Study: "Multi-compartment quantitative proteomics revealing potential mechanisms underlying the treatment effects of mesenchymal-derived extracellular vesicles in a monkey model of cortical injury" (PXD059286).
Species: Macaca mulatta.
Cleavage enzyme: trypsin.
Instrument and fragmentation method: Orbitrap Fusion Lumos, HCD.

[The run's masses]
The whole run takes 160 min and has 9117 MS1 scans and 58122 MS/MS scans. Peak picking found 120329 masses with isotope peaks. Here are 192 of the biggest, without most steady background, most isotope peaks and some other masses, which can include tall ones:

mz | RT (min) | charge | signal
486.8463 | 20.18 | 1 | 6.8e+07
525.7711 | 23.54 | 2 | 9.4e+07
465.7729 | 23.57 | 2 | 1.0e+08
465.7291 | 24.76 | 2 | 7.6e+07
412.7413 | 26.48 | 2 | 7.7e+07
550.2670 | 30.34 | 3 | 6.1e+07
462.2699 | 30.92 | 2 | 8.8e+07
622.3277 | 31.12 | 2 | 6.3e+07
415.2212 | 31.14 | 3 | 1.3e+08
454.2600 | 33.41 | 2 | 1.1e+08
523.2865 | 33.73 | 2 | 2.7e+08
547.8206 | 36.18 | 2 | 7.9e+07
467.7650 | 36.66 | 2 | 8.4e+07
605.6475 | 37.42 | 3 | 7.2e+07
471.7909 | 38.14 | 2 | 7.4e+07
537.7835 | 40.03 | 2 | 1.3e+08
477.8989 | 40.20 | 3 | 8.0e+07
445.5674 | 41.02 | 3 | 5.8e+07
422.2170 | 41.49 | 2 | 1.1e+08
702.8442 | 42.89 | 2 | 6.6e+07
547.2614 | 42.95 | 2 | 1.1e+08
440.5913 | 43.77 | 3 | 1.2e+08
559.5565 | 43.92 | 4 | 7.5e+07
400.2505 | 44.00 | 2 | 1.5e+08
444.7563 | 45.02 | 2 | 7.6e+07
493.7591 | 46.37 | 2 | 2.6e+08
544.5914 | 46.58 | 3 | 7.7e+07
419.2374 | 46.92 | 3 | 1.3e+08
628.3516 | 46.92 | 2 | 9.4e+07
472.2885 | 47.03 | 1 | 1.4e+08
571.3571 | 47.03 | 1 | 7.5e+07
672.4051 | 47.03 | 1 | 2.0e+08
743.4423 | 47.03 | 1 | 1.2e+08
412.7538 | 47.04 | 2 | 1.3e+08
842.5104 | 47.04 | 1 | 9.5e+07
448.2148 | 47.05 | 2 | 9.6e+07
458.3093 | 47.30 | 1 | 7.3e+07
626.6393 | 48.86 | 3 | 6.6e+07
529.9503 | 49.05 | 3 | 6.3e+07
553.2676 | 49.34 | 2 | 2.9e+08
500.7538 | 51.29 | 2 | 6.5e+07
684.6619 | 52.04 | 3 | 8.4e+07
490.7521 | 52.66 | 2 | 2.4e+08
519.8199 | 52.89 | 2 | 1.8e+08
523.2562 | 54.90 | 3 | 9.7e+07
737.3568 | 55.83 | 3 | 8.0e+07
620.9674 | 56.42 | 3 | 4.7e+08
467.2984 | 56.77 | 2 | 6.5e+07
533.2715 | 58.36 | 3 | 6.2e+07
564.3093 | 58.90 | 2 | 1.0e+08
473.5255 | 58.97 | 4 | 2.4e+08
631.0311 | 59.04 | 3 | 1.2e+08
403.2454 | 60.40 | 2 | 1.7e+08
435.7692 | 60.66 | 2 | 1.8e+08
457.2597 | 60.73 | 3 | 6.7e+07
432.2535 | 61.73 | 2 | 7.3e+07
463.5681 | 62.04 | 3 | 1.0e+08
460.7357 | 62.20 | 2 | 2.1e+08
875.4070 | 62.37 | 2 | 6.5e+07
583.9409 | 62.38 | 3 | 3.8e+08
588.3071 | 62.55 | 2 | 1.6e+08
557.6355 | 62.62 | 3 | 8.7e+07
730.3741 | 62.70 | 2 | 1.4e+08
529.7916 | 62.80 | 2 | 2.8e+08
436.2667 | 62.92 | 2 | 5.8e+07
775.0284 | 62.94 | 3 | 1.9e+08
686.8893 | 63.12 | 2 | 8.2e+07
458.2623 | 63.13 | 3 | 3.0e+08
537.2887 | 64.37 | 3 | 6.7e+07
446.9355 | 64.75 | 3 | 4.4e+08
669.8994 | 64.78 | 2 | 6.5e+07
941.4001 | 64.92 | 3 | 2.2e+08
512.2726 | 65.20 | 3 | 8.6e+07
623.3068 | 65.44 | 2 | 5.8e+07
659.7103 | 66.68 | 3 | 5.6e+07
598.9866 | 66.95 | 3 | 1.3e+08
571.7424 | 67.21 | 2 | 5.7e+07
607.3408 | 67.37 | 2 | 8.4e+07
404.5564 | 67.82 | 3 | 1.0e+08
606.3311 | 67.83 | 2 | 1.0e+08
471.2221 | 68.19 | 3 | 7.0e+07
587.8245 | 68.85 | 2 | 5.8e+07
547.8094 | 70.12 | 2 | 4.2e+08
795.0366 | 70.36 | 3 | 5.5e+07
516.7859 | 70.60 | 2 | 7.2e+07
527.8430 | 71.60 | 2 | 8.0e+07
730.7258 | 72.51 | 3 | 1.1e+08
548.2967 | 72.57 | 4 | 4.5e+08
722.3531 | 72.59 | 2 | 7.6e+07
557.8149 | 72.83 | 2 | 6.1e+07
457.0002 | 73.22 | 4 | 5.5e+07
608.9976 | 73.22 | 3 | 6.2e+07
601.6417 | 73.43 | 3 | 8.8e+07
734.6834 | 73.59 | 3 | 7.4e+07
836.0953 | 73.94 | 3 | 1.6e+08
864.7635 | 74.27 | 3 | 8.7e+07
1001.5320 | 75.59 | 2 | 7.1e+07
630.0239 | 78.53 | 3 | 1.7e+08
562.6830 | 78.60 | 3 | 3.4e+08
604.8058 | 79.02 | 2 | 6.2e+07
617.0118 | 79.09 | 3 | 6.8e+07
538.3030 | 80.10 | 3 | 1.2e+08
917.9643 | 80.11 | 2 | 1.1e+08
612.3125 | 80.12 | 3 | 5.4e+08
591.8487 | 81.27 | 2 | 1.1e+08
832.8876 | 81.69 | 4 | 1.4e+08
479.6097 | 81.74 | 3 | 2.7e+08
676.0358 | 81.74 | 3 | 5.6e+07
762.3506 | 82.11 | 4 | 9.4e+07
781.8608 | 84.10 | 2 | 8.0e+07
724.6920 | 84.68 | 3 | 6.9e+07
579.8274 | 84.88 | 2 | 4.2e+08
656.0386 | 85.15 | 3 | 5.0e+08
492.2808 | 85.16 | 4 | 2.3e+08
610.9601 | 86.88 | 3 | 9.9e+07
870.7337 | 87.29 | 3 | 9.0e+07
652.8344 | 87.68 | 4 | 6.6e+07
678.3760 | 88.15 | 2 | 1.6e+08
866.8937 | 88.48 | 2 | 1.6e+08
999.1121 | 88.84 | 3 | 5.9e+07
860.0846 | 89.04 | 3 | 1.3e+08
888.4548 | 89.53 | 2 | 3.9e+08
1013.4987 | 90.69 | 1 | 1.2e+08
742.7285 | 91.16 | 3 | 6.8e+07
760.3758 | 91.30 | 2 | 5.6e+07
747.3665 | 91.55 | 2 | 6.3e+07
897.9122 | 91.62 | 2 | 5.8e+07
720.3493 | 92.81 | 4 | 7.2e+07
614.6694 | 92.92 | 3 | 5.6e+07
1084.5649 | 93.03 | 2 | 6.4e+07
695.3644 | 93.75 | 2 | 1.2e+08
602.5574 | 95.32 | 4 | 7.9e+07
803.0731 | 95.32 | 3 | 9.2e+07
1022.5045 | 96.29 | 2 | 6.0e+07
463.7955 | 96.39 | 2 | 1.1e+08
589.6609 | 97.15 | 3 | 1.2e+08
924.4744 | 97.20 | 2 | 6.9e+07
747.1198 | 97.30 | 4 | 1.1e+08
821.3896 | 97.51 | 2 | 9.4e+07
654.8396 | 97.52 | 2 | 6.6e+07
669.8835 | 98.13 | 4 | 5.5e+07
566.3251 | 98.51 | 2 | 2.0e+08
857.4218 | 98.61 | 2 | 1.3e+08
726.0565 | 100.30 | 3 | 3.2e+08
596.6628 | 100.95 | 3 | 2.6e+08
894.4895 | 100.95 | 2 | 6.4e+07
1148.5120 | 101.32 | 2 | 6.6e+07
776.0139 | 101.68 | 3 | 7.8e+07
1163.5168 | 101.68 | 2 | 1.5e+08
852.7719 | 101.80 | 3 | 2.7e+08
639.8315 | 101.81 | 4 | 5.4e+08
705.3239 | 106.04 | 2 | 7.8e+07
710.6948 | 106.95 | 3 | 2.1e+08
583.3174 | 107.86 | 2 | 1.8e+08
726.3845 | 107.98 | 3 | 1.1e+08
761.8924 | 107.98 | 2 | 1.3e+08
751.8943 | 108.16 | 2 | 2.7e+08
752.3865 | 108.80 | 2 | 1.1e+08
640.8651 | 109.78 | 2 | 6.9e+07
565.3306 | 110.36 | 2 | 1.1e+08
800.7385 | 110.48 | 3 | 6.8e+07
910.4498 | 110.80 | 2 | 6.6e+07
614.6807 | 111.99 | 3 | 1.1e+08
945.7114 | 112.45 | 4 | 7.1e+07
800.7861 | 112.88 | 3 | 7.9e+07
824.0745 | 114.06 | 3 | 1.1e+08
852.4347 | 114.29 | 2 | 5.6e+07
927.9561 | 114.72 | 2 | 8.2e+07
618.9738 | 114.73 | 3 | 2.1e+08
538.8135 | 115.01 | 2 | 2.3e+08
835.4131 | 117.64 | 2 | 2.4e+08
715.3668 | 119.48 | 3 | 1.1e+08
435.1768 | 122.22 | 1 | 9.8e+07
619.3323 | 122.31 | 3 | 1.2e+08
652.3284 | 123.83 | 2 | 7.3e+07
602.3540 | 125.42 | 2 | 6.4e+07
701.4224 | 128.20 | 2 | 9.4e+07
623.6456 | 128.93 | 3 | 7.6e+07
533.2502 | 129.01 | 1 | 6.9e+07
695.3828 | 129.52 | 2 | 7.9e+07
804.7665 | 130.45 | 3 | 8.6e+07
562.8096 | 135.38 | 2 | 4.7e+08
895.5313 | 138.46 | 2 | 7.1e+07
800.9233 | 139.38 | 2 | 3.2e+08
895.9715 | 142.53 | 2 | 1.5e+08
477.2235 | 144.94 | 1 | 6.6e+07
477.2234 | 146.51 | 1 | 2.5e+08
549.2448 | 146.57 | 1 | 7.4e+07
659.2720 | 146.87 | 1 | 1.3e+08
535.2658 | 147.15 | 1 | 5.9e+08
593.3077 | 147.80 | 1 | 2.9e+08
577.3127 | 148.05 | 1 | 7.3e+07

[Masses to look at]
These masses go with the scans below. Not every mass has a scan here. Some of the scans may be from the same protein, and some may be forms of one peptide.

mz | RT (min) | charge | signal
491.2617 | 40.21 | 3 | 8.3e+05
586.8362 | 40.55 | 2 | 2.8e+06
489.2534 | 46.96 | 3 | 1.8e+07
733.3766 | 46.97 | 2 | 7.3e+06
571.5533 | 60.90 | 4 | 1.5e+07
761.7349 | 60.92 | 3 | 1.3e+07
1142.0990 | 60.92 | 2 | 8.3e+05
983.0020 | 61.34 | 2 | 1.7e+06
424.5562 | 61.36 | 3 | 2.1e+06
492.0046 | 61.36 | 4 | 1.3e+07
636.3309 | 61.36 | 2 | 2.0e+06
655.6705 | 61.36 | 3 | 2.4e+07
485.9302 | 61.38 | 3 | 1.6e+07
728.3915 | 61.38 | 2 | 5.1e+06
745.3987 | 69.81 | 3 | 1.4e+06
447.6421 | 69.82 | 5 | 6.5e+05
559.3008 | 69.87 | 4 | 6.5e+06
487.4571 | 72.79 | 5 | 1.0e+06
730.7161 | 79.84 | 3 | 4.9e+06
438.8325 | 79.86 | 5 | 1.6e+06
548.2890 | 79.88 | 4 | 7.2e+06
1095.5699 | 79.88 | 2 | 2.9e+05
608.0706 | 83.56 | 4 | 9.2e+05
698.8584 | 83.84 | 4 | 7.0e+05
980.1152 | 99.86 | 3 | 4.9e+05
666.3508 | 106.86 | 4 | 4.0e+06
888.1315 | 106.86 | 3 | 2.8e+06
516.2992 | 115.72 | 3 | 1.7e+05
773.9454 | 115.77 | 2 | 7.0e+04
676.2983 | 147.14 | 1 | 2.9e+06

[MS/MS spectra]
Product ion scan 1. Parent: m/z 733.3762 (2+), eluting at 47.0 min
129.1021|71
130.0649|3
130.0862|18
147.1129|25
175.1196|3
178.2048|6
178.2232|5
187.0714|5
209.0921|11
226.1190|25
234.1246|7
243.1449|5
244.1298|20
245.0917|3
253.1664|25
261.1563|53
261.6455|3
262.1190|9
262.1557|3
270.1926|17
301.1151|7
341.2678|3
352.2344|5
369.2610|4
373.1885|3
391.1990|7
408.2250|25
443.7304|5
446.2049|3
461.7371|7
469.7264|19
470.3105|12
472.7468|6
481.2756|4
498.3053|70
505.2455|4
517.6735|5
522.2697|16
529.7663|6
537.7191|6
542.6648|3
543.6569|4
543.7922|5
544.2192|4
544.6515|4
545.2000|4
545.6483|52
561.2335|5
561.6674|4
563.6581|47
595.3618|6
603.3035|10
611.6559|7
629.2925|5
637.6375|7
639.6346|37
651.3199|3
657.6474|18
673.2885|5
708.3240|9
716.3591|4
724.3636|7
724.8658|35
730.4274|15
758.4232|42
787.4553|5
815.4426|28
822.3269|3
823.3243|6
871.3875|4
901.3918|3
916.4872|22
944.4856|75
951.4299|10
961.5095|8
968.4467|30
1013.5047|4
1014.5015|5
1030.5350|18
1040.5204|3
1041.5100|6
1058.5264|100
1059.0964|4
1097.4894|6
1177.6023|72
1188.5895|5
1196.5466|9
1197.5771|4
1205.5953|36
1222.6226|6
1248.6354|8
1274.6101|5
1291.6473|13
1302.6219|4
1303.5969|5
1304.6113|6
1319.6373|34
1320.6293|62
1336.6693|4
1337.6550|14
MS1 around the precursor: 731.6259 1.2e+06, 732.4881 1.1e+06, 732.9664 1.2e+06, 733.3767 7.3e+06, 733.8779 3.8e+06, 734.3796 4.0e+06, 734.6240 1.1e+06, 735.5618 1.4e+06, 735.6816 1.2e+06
Likeliest peptide: LRVEPYGENFNK
Probability: 99%
Competing matches: none
Source protein: Apolipoprotein A-IV (APOA4, F7FQN6)
Peaks accounted for:
y1 +K	147.1129
y2 +N	261.1563
y3 +F	408.2250
y4 +N	522.2697
y6 +GE	708.3240
y7 +Y	871.3875
y8 +P	968.4467
y9 +E	1097.4894
y10 +V	1196.5466
b2 +LR	270.1926
b3 +V	369.2610
b4 +E	498.3053
b5 +P	595.3618
b6 +Y	758.4232
b7 +G	815.4426
b8 +E	944.4856
b8^2	472.7468
b9 +N	1058.5264
b9^2	529.7663
b10 +F	1205.5953
b10^2	603.3035
b11 +N	1319.6373
y1-H2O	129.1021
y1-NH3	130.0862
y2-H2O	243.1449
y2-NH3	244.1298
y3-NH3	391.1990
y4-NH3	505.2455
y8-NH3	951.4299
b2-NH3	253.1664
b3-NH3	352.2344
b4-NH3	481.2756
b9-H2O	1040.5204
b9-NH3	1041.5100
b11-NH3	1302.6219
a3	341.2678
a4	470.3105
a6	730.4274
a8	916.4872
a9	1030.5350
a10	1177.6023
a11	1291.6473
precursor-H2O^2	724.3636
precursor-NH3^2	724.8658
GE internal	187.0714
NF-CO internal	234.1246
NF internal	262.1190
GEN internal	301.1151
PYGEN internal	561.2335

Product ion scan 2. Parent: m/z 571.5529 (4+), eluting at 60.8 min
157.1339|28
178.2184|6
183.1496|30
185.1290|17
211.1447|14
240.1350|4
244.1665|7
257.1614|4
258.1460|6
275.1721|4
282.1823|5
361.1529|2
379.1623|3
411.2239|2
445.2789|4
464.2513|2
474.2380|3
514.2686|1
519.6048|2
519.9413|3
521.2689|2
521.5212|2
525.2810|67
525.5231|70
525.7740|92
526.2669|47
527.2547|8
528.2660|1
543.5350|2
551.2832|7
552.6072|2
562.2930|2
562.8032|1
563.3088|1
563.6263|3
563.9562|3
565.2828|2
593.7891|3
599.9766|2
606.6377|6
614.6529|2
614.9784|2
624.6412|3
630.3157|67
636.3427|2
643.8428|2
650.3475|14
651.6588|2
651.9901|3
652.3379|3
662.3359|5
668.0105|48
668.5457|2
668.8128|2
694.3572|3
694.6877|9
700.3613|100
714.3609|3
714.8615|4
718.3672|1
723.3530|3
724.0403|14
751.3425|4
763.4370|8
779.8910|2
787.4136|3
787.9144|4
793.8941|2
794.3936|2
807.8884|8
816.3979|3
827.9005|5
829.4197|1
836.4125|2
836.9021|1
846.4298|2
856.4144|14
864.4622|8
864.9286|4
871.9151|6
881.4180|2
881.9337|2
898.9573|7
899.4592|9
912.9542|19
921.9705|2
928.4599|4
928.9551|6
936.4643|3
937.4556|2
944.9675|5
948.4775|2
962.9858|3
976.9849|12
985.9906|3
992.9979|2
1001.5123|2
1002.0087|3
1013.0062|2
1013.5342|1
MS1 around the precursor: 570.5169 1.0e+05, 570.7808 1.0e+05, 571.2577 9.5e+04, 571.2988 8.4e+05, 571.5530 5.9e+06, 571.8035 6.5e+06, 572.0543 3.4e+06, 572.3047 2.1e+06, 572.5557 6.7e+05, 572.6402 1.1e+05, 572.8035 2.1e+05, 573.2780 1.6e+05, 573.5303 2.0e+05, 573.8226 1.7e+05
Likeliest peptide: LAPLAEDMRGNLRGNTEGLQK
Probability: 99%
Competing matches: none
Source protein: Apolipoprotein A-IV (APOA4, F7FQN6)
Peaks accounted for:
y2 +QK	275.1721
y4 +GL	445.2789
y8	846.4298
y12^2	643.8428
y14^2 +MR	787.4136
y14^3	525.2810
y15^3 +D	563.6263
y16^3 +E	606.6377
y17^2 +A	944.9675
y17^3	630.3157
y18^2 +L	1001.5123
y18^3	668.0105
y19^3 +P	700.3613
y19^4	525.5231
y20^3 +A	724.0403
b2 +LA	185.1290
b3 +P	282.1823
b18^2	948.4775
y2-H2O	257.1614
y2-NH3	258.1460
y15-NH3^2	836.4125
y17-NH3^2	936.4643
y18-NH3^2	992.9979
a2	157.1339
PL-CO internal	183.1496
PL internal	211.1447
PLAE internal	411.2239
y19^4 13C	525.7740
y15^3 13C	563.9562
y14^2 13C	787.9144
y18^2 13C	1002.0087

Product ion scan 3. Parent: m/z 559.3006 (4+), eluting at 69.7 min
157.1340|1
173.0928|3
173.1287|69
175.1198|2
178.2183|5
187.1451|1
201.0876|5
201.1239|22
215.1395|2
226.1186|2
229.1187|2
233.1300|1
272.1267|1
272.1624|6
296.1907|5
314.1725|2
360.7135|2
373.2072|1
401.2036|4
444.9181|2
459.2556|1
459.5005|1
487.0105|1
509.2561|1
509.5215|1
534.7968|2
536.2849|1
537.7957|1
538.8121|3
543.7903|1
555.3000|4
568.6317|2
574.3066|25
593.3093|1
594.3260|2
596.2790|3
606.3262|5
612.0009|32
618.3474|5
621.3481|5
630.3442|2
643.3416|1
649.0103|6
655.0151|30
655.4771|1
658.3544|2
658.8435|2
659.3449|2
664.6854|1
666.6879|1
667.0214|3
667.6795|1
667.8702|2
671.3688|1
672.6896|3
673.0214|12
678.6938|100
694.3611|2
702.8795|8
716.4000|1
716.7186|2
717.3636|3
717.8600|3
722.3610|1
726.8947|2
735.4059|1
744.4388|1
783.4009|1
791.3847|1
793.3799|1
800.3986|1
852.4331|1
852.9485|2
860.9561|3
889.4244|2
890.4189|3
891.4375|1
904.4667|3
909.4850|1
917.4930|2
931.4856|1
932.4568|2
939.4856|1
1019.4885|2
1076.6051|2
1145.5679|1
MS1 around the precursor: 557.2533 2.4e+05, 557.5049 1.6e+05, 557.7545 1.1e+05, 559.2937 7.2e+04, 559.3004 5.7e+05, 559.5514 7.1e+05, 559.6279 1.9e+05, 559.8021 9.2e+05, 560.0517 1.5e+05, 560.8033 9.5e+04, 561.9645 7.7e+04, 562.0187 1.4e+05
Likeliest peptide: SLAELGGHLDRHVEEFRLR
Probability: 99%
Competing matches: none
Source protein: Apolipoprotein A-IV (APOA4, F7FQN6)
Peaks accounted for:
y1 +R	175.1198
y4^2 +FRL	296.1907
y5^2 +E	360.7135
y9^2	621.3481
y11^2 +LD	735.4059
y13^3 +GH	555.3000
y14^2 +G	860.9561
y14^3	574.3066
y15^2 +L	917.4930
y15^3	612.0009
y16^3 +E	655.0151
y17^3 +A	678.6938
b2 +SL	201.1239
b3 +A	272.1624
b4 +E	401.2036
y11-NH3^2	726.8947
a2	173.1287
a4	373.2072
AE-CO internal	173.0928
AE internal	201.0876
LD internal	229.1187
LAE internal	314.1725

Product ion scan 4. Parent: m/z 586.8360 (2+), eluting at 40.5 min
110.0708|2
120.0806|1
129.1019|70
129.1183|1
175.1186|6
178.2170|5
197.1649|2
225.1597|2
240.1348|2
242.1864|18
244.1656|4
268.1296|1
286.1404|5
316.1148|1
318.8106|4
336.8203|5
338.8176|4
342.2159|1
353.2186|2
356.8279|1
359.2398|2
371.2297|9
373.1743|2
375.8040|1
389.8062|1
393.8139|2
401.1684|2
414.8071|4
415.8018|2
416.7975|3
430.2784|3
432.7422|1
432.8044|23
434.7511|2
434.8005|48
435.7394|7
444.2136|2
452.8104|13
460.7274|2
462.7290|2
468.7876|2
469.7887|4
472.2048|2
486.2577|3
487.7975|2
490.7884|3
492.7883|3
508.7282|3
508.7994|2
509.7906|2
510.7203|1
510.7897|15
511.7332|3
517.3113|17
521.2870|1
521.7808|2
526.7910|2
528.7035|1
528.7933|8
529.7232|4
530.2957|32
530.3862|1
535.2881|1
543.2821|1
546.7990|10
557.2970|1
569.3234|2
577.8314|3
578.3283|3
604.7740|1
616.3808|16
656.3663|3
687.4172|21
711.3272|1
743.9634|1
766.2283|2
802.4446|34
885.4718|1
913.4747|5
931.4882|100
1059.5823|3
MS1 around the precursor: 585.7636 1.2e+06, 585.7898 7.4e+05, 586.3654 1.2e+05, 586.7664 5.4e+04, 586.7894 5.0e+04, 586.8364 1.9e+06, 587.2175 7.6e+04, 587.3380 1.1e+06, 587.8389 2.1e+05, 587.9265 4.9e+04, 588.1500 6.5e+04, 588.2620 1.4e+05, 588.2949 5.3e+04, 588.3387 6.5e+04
Likeliest peptide: LKEDAVSAALR
Probability: 99%
Competing matches: none
Source protein: Lumican (LUM, F6PRP0)
Peaks accounted for:
y1 +R	175.1186
y3 +AL	359.2398
y4 +A	430.2784
y5 +S	517.3113
y6 +V	616.3808
y7 +A	687.4172
y8 +D	802.4446
y9 +E	931.4882
y10 +K	1059.5823
y10^2	530.2957
b2 +LK	242.1864
b3 +E	371.2297
b4 +D	486.2577
b5 +A	557.2970
b6 +V	656.3663
b9 +SAA	885.4718
y3-NH3	342.2159
y9-H2O	913.4747
y10-H2O^2	521.2870
y10-NH3^2	521.7808
b2-NH3	225.1597
b3-H2O	353.2186
precursor-H2O^2	577.8314
precursor-NH3^2	578.3283
DAV internal	286.1404
EDA internal	316.1148
KED internal	373.1743
KEDA internal	444.2136

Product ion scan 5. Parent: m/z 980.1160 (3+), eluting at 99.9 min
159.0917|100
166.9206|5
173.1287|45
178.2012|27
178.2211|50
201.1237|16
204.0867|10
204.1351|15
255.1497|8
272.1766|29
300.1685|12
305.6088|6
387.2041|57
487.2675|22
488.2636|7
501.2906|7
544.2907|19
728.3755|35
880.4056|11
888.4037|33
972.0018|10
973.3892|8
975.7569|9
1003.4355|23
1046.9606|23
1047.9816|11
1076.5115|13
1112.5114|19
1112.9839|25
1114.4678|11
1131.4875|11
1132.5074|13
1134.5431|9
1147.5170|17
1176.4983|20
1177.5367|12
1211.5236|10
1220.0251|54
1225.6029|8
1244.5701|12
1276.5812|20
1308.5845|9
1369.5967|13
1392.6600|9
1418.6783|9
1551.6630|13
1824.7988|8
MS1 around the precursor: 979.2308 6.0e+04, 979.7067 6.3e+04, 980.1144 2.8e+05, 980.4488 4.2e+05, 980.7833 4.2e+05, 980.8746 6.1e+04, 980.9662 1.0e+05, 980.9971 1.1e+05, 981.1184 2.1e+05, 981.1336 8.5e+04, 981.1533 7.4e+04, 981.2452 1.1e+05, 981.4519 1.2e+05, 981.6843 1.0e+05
Likeliest peptide: SIWLSQMSC(+57.02)SGREATLQDC(+57.02)PSGPWGK
Probability: 99%
Competing matches: none
Source protein: CD5 molecule like (CD5L, A0A5F8AC66)
Peaks accounted for:
y2 +GK	204.1351
y4 +PW	487.2675
y5 +G	544.2907
y7 +PS	728.3755
y8 +C(+57.02)	888.4037
y9 +D	1003.4355
y10 +Q	1131.4875
y11 +L	1244.5701
y19^2	1046.9606
y21^2 +QM	1176.4983
y22^2 +S	1220.0251
y23^2 +L	1276.5812
y24^2 +W	1369.5967
b2 +SI	201.1237
b3 +W	387.2041
y10-NH3	1114.4678
y22-NH3^2	1211.5236
a2	173.1287
IW-CO internal	272.1766
IW internal	300.1685
imm. W	159.0917

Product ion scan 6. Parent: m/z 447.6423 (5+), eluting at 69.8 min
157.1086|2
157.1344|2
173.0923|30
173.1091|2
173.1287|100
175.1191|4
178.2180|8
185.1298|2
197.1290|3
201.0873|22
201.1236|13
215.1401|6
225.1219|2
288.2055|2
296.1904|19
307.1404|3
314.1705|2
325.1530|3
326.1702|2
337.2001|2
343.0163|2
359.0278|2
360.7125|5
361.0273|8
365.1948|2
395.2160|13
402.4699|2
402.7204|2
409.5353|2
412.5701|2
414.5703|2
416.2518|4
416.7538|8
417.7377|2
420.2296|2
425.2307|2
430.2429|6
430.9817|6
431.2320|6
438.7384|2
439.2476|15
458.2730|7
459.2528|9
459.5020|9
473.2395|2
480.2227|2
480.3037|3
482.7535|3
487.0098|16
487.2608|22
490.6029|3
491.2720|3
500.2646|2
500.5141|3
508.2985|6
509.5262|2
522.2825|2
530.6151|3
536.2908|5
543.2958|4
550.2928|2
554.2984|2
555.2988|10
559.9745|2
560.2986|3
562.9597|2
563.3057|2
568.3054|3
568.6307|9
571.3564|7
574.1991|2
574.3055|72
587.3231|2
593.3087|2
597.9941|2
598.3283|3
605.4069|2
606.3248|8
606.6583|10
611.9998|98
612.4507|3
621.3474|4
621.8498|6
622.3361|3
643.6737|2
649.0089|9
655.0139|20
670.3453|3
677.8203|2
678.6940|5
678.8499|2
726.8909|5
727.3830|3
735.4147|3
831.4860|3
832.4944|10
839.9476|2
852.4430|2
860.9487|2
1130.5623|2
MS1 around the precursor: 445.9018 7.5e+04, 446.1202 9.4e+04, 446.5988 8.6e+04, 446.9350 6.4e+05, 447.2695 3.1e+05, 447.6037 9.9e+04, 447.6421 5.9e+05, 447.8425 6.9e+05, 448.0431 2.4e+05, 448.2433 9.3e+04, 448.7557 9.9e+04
Same neutral mass as scan 3, at another charge and at about the same time. The peaks in common include scan 3's y5^2, y9^2, y13^3, y14^2, y14^3, y15^3, y16^3 and y17^3.
Likeliest peptide: SLAELGGHLDRHVEEFRLR
Probability: 99%
Competing matches: none
Source protein: Apolipoprotein A-IV (APOA4, F7FQN6)
Peaks accounted for:
y1 +R	175.1191
y2 +L	288.2055
y4^2 +FR	296.1904
y5^2 +E	360.7125
y6^2 +E	425.2307
y8^2 +HV	543.2958
y9^2 +R	621.3474
y9^3	414.5703
y11^3 +LD	490.6029
y12^3 +H	536.2908
y13^3 +G	555.2988
y14^2 +G	860.9487
y14^3	574.3055
y15^3 +L	611.9998
y16^3 +E	655.0139
y17^3 +A	678.6940
b2 +SL	201.1236
y1-H2O	157.1086
y10-NH3^2	670.3453
y11-NH3^2	726.8909
y14-NH3^2	852.4430
a2	173.1287
LA-CO internal	157.1344
AE-CO internal	173.0923
LA internal	185.1298
AE internal	201.0873
LAE internal	314.1705
LGGH internal	365.1948
HLDR internal	522.2825

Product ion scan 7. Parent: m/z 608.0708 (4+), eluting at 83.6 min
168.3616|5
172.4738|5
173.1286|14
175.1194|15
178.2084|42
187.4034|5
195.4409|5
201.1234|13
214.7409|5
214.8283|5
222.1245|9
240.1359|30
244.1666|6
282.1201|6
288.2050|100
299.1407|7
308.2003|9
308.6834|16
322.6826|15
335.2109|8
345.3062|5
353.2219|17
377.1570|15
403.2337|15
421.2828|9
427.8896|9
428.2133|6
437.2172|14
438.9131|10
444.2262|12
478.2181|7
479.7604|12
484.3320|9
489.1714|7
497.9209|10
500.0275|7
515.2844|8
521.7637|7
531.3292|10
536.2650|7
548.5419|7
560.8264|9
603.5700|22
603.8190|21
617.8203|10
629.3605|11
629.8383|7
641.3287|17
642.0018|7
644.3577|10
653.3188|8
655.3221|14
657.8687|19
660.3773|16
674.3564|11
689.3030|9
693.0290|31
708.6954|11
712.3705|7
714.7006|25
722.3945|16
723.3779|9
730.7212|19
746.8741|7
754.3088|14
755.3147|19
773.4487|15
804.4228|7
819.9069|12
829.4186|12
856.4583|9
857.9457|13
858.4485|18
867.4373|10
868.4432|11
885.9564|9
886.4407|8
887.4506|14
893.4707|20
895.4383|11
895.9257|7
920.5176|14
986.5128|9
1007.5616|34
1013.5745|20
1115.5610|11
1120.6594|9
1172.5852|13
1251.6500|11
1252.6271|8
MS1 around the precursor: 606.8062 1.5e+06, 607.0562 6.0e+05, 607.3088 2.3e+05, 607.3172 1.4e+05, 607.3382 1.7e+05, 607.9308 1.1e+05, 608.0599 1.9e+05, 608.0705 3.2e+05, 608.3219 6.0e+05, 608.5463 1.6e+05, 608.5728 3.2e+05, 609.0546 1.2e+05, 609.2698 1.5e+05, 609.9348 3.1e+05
Likeliest peptide: (-17.03)-QKLGPHAGDVEGHLSFLEKDLR
Probability: 99%
Competing matches: none
Source protein: Apolipoprotein A-IV (APOA4, F7FQN6)
Peaks accounted for:
y1 +R	175.1194
y2 +L	288.2050
y3 +D	403.2337
y4 +K	531.3292
y5 +E	660.3773
y6 +L	773.4487
y7 +F	920.5176
y8 +S	1007.5616
y9 +L	1120.6594
y9^2	560.8264
y10^2 +H	629.3605
y11^2 +G	657.8687
y11^3	438.9131
y12^2 +E	722.3945
y15^2 +GDV	857.9457
y16^2 +A	893.4707
y19^3 +GPH	693.0290
y20^3 +L	730.7212
b2 +(-17.03)-QK	240.1359
b3 +L	353.2219
b6 +GPH	644.3577
b6^2	322.6826
b9 +AGD	887.4506
b9^2	444.2262
b10 +V	986.5128
b11 +E	1115.5610
b12 +G	1172.5852
b13^2 +H	655.3221
b13^3	437.2172
b20^3	714.7006
b2-H2O	222.1245
b3-H2O	335.2109
b15-NH3^2	746.8741
b16-H2O^2	819.9069
precursor-H2O^4	603.5700
precursor-NH3^4	603.8190
LS-CO internal	173.1286
LS internal	201.1234
y15^2 13C	858.4485

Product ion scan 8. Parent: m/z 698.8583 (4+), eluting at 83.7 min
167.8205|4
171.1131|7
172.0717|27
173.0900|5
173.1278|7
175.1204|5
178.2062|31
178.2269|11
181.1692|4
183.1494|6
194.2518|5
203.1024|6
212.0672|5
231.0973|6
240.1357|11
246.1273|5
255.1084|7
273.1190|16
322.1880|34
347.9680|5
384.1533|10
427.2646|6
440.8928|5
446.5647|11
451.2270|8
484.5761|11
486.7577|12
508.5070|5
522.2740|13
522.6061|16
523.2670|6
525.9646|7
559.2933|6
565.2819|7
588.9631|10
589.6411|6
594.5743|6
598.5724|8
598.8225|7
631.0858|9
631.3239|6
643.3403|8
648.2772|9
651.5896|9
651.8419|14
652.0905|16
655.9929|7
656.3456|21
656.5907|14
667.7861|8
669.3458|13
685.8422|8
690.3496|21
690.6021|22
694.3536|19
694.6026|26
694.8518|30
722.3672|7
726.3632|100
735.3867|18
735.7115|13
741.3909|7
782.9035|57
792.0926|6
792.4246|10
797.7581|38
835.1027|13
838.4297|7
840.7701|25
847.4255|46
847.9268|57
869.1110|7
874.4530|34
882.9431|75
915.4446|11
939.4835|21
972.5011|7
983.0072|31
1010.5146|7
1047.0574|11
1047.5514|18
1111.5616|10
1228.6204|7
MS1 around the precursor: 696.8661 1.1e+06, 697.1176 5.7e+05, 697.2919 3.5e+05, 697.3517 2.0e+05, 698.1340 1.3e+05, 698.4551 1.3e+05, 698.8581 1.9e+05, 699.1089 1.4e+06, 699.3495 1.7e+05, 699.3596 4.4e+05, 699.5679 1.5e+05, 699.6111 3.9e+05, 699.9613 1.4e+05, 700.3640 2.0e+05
Likeliest peptide: GNTEGLQKSLAELGGHLDRHVEEFR
Probability: 99%
Competing matches: none
Source protein: Apolipoprotein A-IV (APOA4, F7FQN6)
Peaks accounted for:
y1 +R	175.1204
y2 +F	322.1880
y3 +E	451.2270
y7	972.5011
y7^2	486.7577
y10^2 +HLD	669.3458
y10^3	446.5647
y12^2 +GG	726.3632
y12^3	484.5761
y13^2 +L	782.9035
y13^3	522.2740
y14^2 +E	847.4255
y14^3	565.2819
y15^2 +A	882.9431
y15^3	588.9631
y16^2 +L	939.4835
y17^2 +S	983.0072
y18^2 +K	1047.0574
y21^3 +GLQ	797.7581
y22^3 +E	840.7701
y23^3 +T	874.4530
b2 +GN	172.0717
b3 +T	273.1190
b9	915.4446
b12 +LAE	1228.6204
y14-H2O^2	838.4297
b3-H2O	255.1084
b4-H2O	384.1533
b10-H2O	1010.5146
precursor-H2O^4	694.3536
precursor-NH3^4	694.6026
GL internal	171.1131
TE-CO internal	203.1024
TE internal	231.0973
GLQK internal	427.2646
y13^3 13C	522.6061
precursor-NH3^4 13C	694.8518
y14^2 13C	847.9268
y18^2 13C	1047.5514

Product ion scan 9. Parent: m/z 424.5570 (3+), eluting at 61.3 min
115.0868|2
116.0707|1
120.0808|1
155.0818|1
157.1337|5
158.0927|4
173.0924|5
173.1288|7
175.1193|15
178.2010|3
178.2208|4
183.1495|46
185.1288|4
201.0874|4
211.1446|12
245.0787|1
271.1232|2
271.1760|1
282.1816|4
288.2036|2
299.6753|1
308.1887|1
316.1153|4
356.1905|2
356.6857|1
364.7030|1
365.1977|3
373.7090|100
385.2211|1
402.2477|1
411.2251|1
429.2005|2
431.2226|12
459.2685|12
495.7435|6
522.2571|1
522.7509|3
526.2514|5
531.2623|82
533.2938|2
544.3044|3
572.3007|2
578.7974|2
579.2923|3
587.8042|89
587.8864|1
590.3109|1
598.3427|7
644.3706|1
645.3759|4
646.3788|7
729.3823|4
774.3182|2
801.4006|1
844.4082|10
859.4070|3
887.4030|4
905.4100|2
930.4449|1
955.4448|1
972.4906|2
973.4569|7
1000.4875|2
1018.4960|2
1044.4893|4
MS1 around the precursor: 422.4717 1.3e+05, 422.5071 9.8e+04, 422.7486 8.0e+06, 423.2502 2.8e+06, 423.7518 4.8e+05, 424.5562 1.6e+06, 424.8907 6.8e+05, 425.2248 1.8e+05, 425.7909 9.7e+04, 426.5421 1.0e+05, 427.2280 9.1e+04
Likeliest peptide: PLAEDMRGNLR
Probability: 99%
Competing matches: none
Source protein: Apolipoprotein A-IV (APOA4, F7FQN6)
Peaks accounted for:
y1 +R	175.1193
y2 +L	288.2036
y3 +N	402.2477
y4 +G	459.2685
y5^2 +R	308.1887
y6^2 +M	373.7090
y7^2 +D	431.2226
y8^2 +E	495.7435
y9^2 +A	531.2623
y10^2 +L	587.8042
b2 +PL	211.1446
b3 +A	282.1816
b4 +E	411.2251
b5 +D	526.2514
y1-NH3	158.0927
y2-NH3	271.1760
y3-NH3	385.2211
y5-NH3	598.3427
y5-NH3^2	299.6753
y6-NH3	729.3823
y6-NH3^2	365.1977
y7-NH3	844.4082
y8-NH3	973.4569
y9-NH3	1044.4893
y9-H2O^2	522.2571
y9-NH3^2	522.7509
y10-H2O^2	578.7974
y10-NH3^2	579.2923
a2	183.1495
LA-CO internal	157.1337
AE-CO internal	173.0924
LA internal	185.1288
AE internal	201.0874
ED internal	245.0787
AED internal	316.1153
LAED internal	429.2005

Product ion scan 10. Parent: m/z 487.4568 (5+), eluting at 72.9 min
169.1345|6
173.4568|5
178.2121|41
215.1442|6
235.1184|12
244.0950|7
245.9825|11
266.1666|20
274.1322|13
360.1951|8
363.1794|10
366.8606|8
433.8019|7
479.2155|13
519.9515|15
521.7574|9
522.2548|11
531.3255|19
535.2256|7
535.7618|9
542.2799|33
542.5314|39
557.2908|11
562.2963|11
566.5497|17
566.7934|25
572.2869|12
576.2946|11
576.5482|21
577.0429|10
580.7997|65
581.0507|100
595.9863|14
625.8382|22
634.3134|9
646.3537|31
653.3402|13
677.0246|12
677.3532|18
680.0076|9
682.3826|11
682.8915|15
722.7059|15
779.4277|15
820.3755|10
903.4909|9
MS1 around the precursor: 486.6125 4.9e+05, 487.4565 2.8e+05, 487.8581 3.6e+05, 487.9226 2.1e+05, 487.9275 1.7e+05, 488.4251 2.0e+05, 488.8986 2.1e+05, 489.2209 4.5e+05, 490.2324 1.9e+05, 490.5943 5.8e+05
Likeliest peptide: LGPHAGDVEGHLSFLEKDLRDK
Probability: 90%
Competing matches: none
Source protein: Apolipoprotein A-IV (APOA4, F7FQN6)
Peaks accounted for:
y4	531.3255
y4^2	266.1666
y5 +D	646.3537
y7 +EK	903.4909
y10^2 +SFL	625.8382
y11^2 +L	682.3826
y13^2 +GH	779.4277
y13^3	519.9515
y15^3 +VE	595.9863
y17^3 +GD	653.3402
y18^3 +A	677.0246
y19^3 +H	722.7059
b11^2	535.7618
AGD internal	244.0950
GPHA internal	363.1794
y18^3 13C	677.3532

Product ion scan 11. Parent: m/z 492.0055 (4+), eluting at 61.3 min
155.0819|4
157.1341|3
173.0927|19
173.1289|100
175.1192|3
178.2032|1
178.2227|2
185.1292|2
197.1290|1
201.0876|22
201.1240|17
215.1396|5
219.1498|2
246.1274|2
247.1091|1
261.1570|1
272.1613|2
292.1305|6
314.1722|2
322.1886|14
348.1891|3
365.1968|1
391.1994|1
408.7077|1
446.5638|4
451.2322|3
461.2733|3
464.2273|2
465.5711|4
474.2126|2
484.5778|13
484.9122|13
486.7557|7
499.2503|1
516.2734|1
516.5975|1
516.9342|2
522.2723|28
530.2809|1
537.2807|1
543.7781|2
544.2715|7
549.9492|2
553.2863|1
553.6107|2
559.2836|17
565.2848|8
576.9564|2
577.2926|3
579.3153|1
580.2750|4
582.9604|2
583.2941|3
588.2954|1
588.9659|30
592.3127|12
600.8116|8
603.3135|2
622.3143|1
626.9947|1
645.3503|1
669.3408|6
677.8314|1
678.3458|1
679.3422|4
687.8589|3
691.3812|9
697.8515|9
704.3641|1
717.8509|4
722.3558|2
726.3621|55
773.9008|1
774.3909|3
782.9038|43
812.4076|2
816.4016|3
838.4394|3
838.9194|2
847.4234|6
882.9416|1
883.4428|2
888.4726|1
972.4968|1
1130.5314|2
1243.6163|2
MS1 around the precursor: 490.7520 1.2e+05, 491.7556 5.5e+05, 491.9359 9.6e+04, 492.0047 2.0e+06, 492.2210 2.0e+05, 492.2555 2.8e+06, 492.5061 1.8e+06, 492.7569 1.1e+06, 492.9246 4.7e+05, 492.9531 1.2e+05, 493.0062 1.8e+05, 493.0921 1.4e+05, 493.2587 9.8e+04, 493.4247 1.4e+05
Relative to scan 3, the neutral mass is about 269.18 Da lighter. Recurring here: that scan's b2, b3 and y1. Shifted by that mass, divided by the ion's charge: scan 3's y9^2 to 486.7557 (y7^2 here), y11^2 to 600.8116 (y9^2 here), y13^3 to 465.5711 (y11^3 here), y14^2 to 726.3621 (y12^2 here), y14^3 to 484.5778 (y12^3 here).
Likeliest peptide: SLAELGGHLDRHVEEFR
Probability: 99%
Competing matches: none
Source protein: Apolipoprotein A-IV (APOA4, F7FQN6)
Peaks accounted for:
y1 +R	175.1192
y2 +F	322.1886
y3 +E	451.2322
y4 +E	580.2750
y5 +V	679.3422
y6 +H	816.4016
y6^2	408.7077
y7 +R	972.4968
y7^2	486.7557
y8^2 +D	544.2715
y9^2 +L	600.8116
y10^2 +H	669.3408
y10^3	446.5638
y11^2 +G	697.8515
y11^3	465.5711
y12^2 +G	726.3621
y12^3	484.5778
y13^2 +L	782.9038
y13^3	522.2723
y14^2 +E	847.4234
y14^3	565.2848
y15^2 +A	882.9416
y15^3	588.9659
b2 +SL	201.1240
b3 +A	272.1613
y12-NH3^2	717.8509
y13-H2O^2	773.9008
y13-NH3^2	774.3909
y14-NH3^2	838.9194
a2	173.1289
LA-CO internal	157.1341
AE-CO internal	173.0927
LA internal	185.1292
AE internal	201.0876
LAE internal	314.1722
LGGH internal	365.1968
y12^3 13C	484.9122
y15^2 13C	883.4428
Likely interfering peptide: SGFVMLSNK/2 at m/z 491.76, with y2 261.1570, b3 292.1305, y3 348.1891, b4 391.1994, y4 461.2733, y5 592.3127, y6 691.3812, b7 722.3558

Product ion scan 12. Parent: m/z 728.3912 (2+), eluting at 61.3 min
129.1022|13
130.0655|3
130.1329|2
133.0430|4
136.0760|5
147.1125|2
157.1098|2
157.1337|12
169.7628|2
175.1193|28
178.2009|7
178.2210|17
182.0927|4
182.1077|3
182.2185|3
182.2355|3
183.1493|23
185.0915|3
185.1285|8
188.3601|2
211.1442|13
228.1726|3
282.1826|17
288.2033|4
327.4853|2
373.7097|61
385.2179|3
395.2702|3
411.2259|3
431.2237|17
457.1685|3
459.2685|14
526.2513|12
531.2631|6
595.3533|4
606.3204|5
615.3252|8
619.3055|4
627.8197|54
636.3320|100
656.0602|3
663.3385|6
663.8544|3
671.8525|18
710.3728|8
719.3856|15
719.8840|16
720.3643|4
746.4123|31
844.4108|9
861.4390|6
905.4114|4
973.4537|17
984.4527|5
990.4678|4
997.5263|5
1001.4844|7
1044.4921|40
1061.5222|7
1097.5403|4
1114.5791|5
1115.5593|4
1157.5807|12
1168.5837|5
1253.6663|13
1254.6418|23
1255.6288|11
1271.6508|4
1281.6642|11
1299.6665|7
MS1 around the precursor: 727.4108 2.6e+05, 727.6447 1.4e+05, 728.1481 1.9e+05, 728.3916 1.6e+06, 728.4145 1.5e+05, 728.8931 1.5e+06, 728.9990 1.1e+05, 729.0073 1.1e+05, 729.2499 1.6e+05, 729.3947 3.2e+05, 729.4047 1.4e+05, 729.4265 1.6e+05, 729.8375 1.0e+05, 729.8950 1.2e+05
Against scan 9, the neutral mass is about 184.12 Da heavier. The two peak together, so the shorter may have broken off the longer in the ion source. The peaks in common include scan 9's y1, y2, y4, y6^2, y7^2 and y9^2. Moved by the same mass: scan 9's b2 to 395.2702 (b4 here), b4 to 595.3533 (b6 here), b5 to 710.3728 (b7 here).
Likeliest peptide: LAPLAEDMRGNLR
Probability: 99%
Competing matches: none
Source protein: Apolipoprotein A-IV (APOA4, F7FQN6)
Peaks accounted for:
y1 +R	175.1193
y2 +L	288.2033
y4 +GN	459.2685
y6 +MR	746.4123
y6^2	373.7097
y7 +D	861.4390
y7^2	431.2237
y9 +AE	1061.5222
y9^2	531.2631
y11 +PL	1271.6508
y11^2	636.3320
y12^2 +A	671.8525
b2 +LA	185.1285
b3 +P	282.1826
b4 +L	395.2702
b6 +AE	595.3533
b7 +D	710.3728
b9 +MR	997.5263
b11 +GN	1168.5837
b12 +L	1281.6642
y1-H2O	157.1098
y3-NH3	385.2179
y7-NH3	844.4108
y8-NH3	973.4537
y9-NH3	1044.4921
y10-NH3	1157.5807
y11-NH3	1254.6418
y11-NH3^2	627.8197
y12-NH3^2	663.3385
a2	157.1337
a12	1253.6663
precursor-H2O^2	719.3856
precursor-NH3^2	719.8840
PL-CO internal	183.1493
PL internal	211.1442
PLAE internal	411.2259
PLAED internal	526.2513

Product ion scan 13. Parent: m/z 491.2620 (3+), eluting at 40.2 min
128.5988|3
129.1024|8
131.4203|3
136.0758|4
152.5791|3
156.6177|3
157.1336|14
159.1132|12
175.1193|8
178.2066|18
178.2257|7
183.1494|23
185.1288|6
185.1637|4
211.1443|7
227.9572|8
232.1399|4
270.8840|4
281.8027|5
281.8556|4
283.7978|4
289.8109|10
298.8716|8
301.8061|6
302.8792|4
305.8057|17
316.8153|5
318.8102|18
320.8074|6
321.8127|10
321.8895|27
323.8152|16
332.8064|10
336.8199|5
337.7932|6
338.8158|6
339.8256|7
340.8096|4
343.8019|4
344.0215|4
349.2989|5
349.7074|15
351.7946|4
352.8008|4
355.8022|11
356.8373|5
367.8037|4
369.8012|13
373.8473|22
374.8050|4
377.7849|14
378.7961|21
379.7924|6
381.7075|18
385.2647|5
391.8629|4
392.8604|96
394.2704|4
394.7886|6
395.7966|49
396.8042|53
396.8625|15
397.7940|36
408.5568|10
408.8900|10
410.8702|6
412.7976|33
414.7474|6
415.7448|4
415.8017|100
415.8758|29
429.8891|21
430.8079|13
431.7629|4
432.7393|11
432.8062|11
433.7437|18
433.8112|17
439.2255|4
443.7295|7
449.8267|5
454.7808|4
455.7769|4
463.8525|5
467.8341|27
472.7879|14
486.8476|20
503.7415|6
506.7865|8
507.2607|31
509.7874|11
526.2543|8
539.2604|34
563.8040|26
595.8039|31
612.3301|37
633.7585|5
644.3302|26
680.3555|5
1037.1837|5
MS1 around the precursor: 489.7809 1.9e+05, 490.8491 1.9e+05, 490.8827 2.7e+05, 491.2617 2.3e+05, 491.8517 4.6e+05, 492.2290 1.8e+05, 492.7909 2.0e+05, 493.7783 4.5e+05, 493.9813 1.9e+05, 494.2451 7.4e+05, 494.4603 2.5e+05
Against scan 12, this peptide measures about 16.00 Da heavier. Recurring here: that scan's b2 and y1. Shifted by that mass, divided by the ion's charge: that scan's y6^2 to 381.7075, y7^2 to 439.2255, y9^2 to 539.2604, y11^2 to 644.3302.
Likeliest peptide: LAPLAEDM(+15.99)RGNLR
Probability: 90%
Competing matches: none
Source protein: Apolipoprotein A-IV (APOA4, F7FQN6)
Peaks accounted for:
y1 +R	175.1193
y6^2	381.7075
y7^2 +D	439.2255
y8^2 +E	503.7415
y9^2 +A	539.2604
y10^2 +L	595.8039
y11^2 +P	644.3302
y11^3	429.8891
b2 +LA	185.1288
b9^2	507.2607
y6-CH4SO^2	349.7074
y10-CH4SO^2	563.8040
y11-CH4SO^2	612.3301
a2	157.1336

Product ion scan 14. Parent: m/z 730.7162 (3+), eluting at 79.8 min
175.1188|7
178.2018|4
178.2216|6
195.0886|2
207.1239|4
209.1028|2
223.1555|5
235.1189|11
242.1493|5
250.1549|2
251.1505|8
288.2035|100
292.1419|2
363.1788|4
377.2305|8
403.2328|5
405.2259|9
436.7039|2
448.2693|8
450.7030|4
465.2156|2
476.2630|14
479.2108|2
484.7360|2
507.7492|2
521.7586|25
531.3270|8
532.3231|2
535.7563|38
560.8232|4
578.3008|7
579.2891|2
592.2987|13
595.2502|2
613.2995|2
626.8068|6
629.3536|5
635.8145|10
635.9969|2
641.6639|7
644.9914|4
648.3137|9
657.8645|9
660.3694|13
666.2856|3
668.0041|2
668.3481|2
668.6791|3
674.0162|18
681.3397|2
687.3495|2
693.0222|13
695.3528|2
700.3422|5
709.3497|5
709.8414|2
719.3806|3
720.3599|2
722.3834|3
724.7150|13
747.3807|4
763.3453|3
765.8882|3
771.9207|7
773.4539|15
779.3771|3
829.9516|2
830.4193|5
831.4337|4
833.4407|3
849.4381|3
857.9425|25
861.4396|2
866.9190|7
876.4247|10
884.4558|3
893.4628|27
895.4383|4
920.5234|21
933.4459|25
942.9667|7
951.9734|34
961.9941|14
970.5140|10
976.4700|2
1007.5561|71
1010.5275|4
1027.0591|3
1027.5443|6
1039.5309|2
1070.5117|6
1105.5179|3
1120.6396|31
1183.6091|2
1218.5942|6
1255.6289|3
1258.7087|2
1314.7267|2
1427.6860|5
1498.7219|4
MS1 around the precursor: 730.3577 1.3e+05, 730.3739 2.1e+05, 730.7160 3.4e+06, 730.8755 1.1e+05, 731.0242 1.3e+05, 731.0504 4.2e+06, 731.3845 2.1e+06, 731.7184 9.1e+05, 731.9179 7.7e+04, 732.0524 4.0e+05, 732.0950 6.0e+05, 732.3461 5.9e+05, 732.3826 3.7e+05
Against scan 10, the neutral mass is about 243.12 Da lighter. Recurring here: scan 10's b11^2. Shifted by that mass, divided by the ion's charge: that scan's y4 to 288.2035 (y2 here), y5 to 403.2328 (y3 here), y7 to 660.3694 (y5 here), y11^2 to 560.8232 (y9^2 here), y13^2 to 657.8645 (y11^2 here).
Likeliest peptide: LGPHAGDVEGHLSFLEKDLR
Probability: 99%
Competing matches: none
Source protein: Apolipoprotein A-IV (APOA4, F7FQN6)
Peaks accounted for:
y1 +R	175.1188
y2 +L	288.2035
y3 +D	403.2328
y4 +K	531.3270
y5 +E	660.3694
y6 +L	773.4539
y7 +F	920.5234
y8 +S	1007.5561
y9 +L	1120.6396
y9^2	560.8232
y10^2 +H	629.3536
y11 +G	1314.7267
y11^2	657.8645
y12^2 +E	722.3834
y13^2 +V	771.9207
y15^2 +GD	857.9425
y16^2 +A	893.4628
y17^2 +H	961.9941
y17^3	641.6639
y18^2 +P	1010.5275
y18^3	674.0162
y19^3 +G	693.0222
b4	405.2259
b5 +A	476.2630
b7 +GD	648.3137
b8 +V	747.3807
b9 +E	876.4247
b10 +G	933.4459
b11 +H	1070.5117
b11^2	535.7563
b12^2 +L	592.2987
b13^2 +S	635.8145
b14^2 +F	709.3497
b15^2 +L	765.8882
b16^2 +E	830.4193
b18^2 +KD	951.9734
y15-NH3^2	849.4381
y16-H2O^2	884.4558
b3-H2O	250.1549
b13-H2O^2	626.8068
b14-H2O^2	700.3422
b18-H2O^2	942.9667
a4	377.2305
a5	448.2693
precursor-H2O^3	724.7150
GH internal	195.0886
PH-CO internal	207.1239
HA internal	209.1028
HL-CO internal	223.1555
PH internal	235.1189
HL internal	251.1505
GPH internal	292.1419
GPHA internal	363.1788

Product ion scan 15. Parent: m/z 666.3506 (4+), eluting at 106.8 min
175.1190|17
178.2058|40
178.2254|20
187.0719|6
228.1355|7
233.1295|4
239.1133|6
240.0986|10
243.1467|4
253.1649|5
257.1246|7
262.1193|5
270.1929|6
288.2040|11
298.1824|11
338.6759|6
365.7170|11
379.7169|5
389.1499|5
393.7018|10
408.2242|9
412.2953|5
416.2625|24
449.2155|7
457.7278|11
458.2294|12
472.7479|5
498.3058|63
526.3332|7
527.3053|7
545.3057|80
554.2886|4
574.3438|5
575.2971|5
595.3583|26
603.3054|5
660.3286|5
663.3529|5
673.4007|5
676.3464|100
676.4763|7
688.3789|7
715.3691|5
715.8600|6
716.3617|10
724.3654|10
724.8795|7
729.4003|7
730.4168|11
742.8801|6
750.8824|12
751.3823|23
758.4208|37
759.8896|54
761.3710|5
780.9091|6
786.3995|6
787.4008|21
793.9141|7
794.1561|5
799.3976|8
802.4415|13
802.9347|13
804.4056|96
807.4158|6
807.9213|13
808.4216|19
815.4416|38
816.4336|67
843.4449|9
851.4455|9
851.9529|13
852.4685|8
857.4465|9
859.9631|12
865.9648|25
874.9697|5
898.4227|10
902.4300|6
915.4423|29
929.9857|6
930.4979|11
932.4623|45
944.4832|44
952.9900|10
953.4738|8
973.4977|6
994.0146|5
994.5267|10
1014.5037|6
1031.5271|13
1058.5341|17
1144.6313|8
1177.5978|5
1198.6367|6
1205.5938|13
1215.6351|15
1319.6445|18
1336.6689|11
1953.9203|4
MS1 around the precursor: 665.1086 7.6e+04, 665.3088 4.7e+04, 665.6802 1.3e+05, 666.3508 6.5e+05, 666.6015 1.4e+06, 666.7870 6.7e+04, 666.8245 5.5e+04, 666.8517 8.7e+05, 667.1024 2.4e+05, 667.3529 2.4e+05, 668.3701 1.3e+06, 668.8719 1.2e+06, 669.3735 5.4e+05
Against scan 1, this peptide measures about 1196.64 Da heavier. Shared peaks include scan 1's b6, b7, b8, b8^2, b9, b10, b10^2 and b11.
Likeliest peptide: LRVEPYGENFNKALVQQMEQLR
Probability: 99%
Competing matches: none
Source protein: Apolipoprotein A-IV (APOA4, F7FQN6)
Peaks accounted for:
y1 +R	175.1190
y2 +L	288.2040
y3 +Q	416.2625
y4 +E	545.3057
y5 +M	676.3464
y5^2	338.6759
y6 +Q	804.4056
y7 +Q	932.4623
y8 +V	1031.5271
y9 +L	1144.6313
y12^2 +NKA	729.4003
y13^2 +F	802.9347
y14^2 +N	859.9631
y16^2 +GE	952.9900
b2 +LR	270.1929
b4 +VE	498.3058
b5 +P	595.3583
b5^2	298.1824
b6 +Y	758.4208
b6^2	379.7169
b7 +G	815.4416
b7^2	408.2242
b8 +E	944.4832
b8^2	472.7479
b9 +N	1058.5341
b10 +F	1205.5938
b10^2	603.3054
b11 +N	1319.6445
b11^2	660.3286
b12^2 +K	724.3654
b13^2 +A	759.8896
b14^2 +L	816.4336
b15^2 +V	865.9648
b16^2 +Q	929.9857
b17^2 +Q	994.0146
y6-H2O	786.3995
y6-H2O^2	393.7018
y7-NH3	915.4423
y7-H2O^2	457.7278
y7-NH3^2	458.2294
y8-NH3	1014.5037
y10-NH3	1198.6367
y14-NH3^2	851.4455
b2-NH3	253.1649
b12-H2O^2	715.3691
b12-NH3^2	715.8600
b13-H2O^2	750.8824
b13-NH3^2	751.3823
b14-H2O^2	807.4158
b14-NH3^2	807.9213
b15-NH3^2	857.4465
a10	1177.5978
GE internal	187.0719
VQ internal	228.1355
NK internal	243.1467
QQ internal	257.1246
NF internal	262.1193
QME internal	389.1499
KALV internal	412.2953
b12-NH3^2 13C	716.3617
b14-NH3^2 13C	808.4216
y14-NH3^2 13C	851.9529

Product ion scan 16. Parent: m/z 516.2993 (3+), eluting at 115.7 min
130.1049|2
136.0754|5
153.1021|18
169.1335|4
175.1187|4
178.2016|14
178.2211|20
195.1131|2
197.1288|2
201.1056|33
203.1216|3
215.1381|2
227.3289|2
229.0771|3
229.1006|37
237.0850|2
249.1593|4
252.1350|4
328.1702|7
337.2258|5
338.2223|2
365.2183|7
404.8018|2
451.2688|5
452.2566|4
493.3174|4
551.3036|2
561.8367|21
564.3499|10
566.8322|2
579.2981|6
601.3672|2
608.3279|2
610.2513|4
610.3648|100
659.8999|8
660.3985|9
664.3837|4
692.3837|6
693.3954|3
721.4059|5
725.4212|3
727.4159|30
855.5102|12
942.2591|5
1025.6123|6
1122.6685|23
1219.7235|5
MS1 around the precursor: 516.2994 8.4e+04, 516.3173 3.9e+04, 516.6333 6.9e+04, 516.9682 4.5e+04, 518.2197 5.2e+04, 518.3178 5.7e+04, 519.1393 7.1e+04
Likeliest peptide: PMVPPGIKYLYLR
Probability: 99%
Competing matches: none
Source protein: Lumican (LUM, F6PRP0)
Peaks accounted for:
y1 +R	175.1187
y3 +YL	451.2688
y4 +L	564.3499
y5 +Y	727.4159
y6 +K	855.5102
y8 +GI	1025.6123
y9 +P	1122.6685
y9^2	561.8367
y10 +P	1219.7235
y10^2	610.3648
y11^2 +V	659.8999
y12^2 +M	725.4212
b2 +PM	229.1006
b3 +V	328.1702
b6 +PPG	579.2981
b7 +I	692.3837
a2	201.1056
a6	551.3036
a7	664.3837
VP-CO internal	169.1335
PP internal	195.1131
VP internal	197.1288
PPG internal	252.1350
PPGI internal	365.2183
PPGIK internal	493.3174
imm. Y	136.0754
y11^2 13C	660.3985

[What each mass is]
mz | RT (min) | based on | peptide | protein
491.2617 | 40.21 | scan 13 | LAPLAEDM(+15.99)RGNLR | APOA4
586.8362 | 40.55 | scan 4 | LKEDAVSAALR | LUM
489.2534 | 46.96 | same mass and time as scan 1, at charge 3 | LRVEPYGENFNK | APOA4
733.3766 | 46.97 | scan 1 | LRVEPYGENFNK | APOA4
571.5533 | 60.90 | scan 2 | LAPLAEDMRGNLRGNTEGLQK | APOA4
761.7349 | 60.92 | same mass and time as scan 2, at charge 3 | LAPLAEDMRGNLRGNTEGLQK | APOA4
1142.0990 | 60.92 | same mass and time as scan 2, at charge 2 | LAPLAEDMRGNLRGNTEGLQK | APOA4
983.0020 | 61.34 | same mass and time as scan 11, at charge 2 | SLAELGGHLDRHVEEFR | APOA4
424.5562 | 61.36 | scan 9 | PLAEDMRGNLR | APOA4
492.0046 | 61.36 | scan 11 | SLAELGGHLDRHVEEFR | APOA4
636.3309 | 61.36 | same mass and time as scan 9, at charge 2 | PLAEDMRGNLR | APOA4
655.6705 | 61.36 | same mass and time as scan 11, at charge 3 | SLAELGGHLDRHVEEFR | APOA4
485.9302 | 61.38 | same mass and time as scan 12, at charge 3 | LAPLAEDMRGNLR | APOA4
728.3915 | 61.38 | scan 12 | LAPLAEDMRGNLR | APOA4
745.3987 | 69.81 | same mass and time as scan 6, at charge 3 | SLAELGGHLDRHVEEFRLR | APOA4
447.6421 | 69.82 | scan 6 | SLAELGGHLDRHVEEFRLR | APOA4
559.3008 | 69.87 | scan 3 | SLAELGGHLDRHVEEFRLR | APOA4
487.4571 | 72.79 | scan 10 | LGPHAGDVEGHLSFLEKDLRDK | APOA4
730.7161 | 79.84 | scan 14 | LGPHAGDVEGHLSFLEKDLR | APOA4
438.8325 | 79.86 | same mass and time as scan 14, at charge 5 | LGPHAGDVEGHLSFLEKDLR | APOA4
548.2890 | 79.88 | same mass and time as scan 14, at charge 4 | LGPHAGDVEGHLSFLEKDLR | APOA4
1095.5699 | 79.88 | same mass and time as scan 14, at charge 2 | LGPHAGDVEGHLSFLEKDLR | APOA4
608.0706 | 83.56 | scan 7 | (-17.03)-QKLGPHAGDVEGHLSFLEKDLR | APOA4
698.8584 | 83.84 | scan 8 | GNTEGLQKSLAELGGHLDRHVEEFR | APOA4
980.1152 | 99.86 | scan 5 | SIWLSQMSC(+57.02)SGREATLQDC(+57.02)PSGPWGK | CD5L
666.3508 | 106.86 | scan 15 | LRVEPYGENFNKALVQQMEQLR | APOA4
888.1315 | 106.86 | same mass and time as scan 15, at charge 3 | LRVEPYGENFNKALVQQMEQLR | APOA4
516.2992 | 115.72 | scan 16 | PMVPPGIKYLYLR | LUM
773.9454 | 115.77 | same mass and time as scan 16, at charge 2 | PMVPPGIKYLYLR | LUM
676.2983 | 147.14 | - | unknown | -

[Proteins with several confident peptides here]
- Scans 1, 2, 3, 6, 7, 8, 9, 10, 11, 12, 13, 14 and 15: 11 peptides of Apolipoprotein A-IV (APOA4, F7FQN6). These scans cover residues 267-350 of its 441 residues.
- Scans 4 and 16: 2 peptides of Lumican (LUM, F6PRP0). These scans cover residues 62-74 and 171-181 of its 338 residues.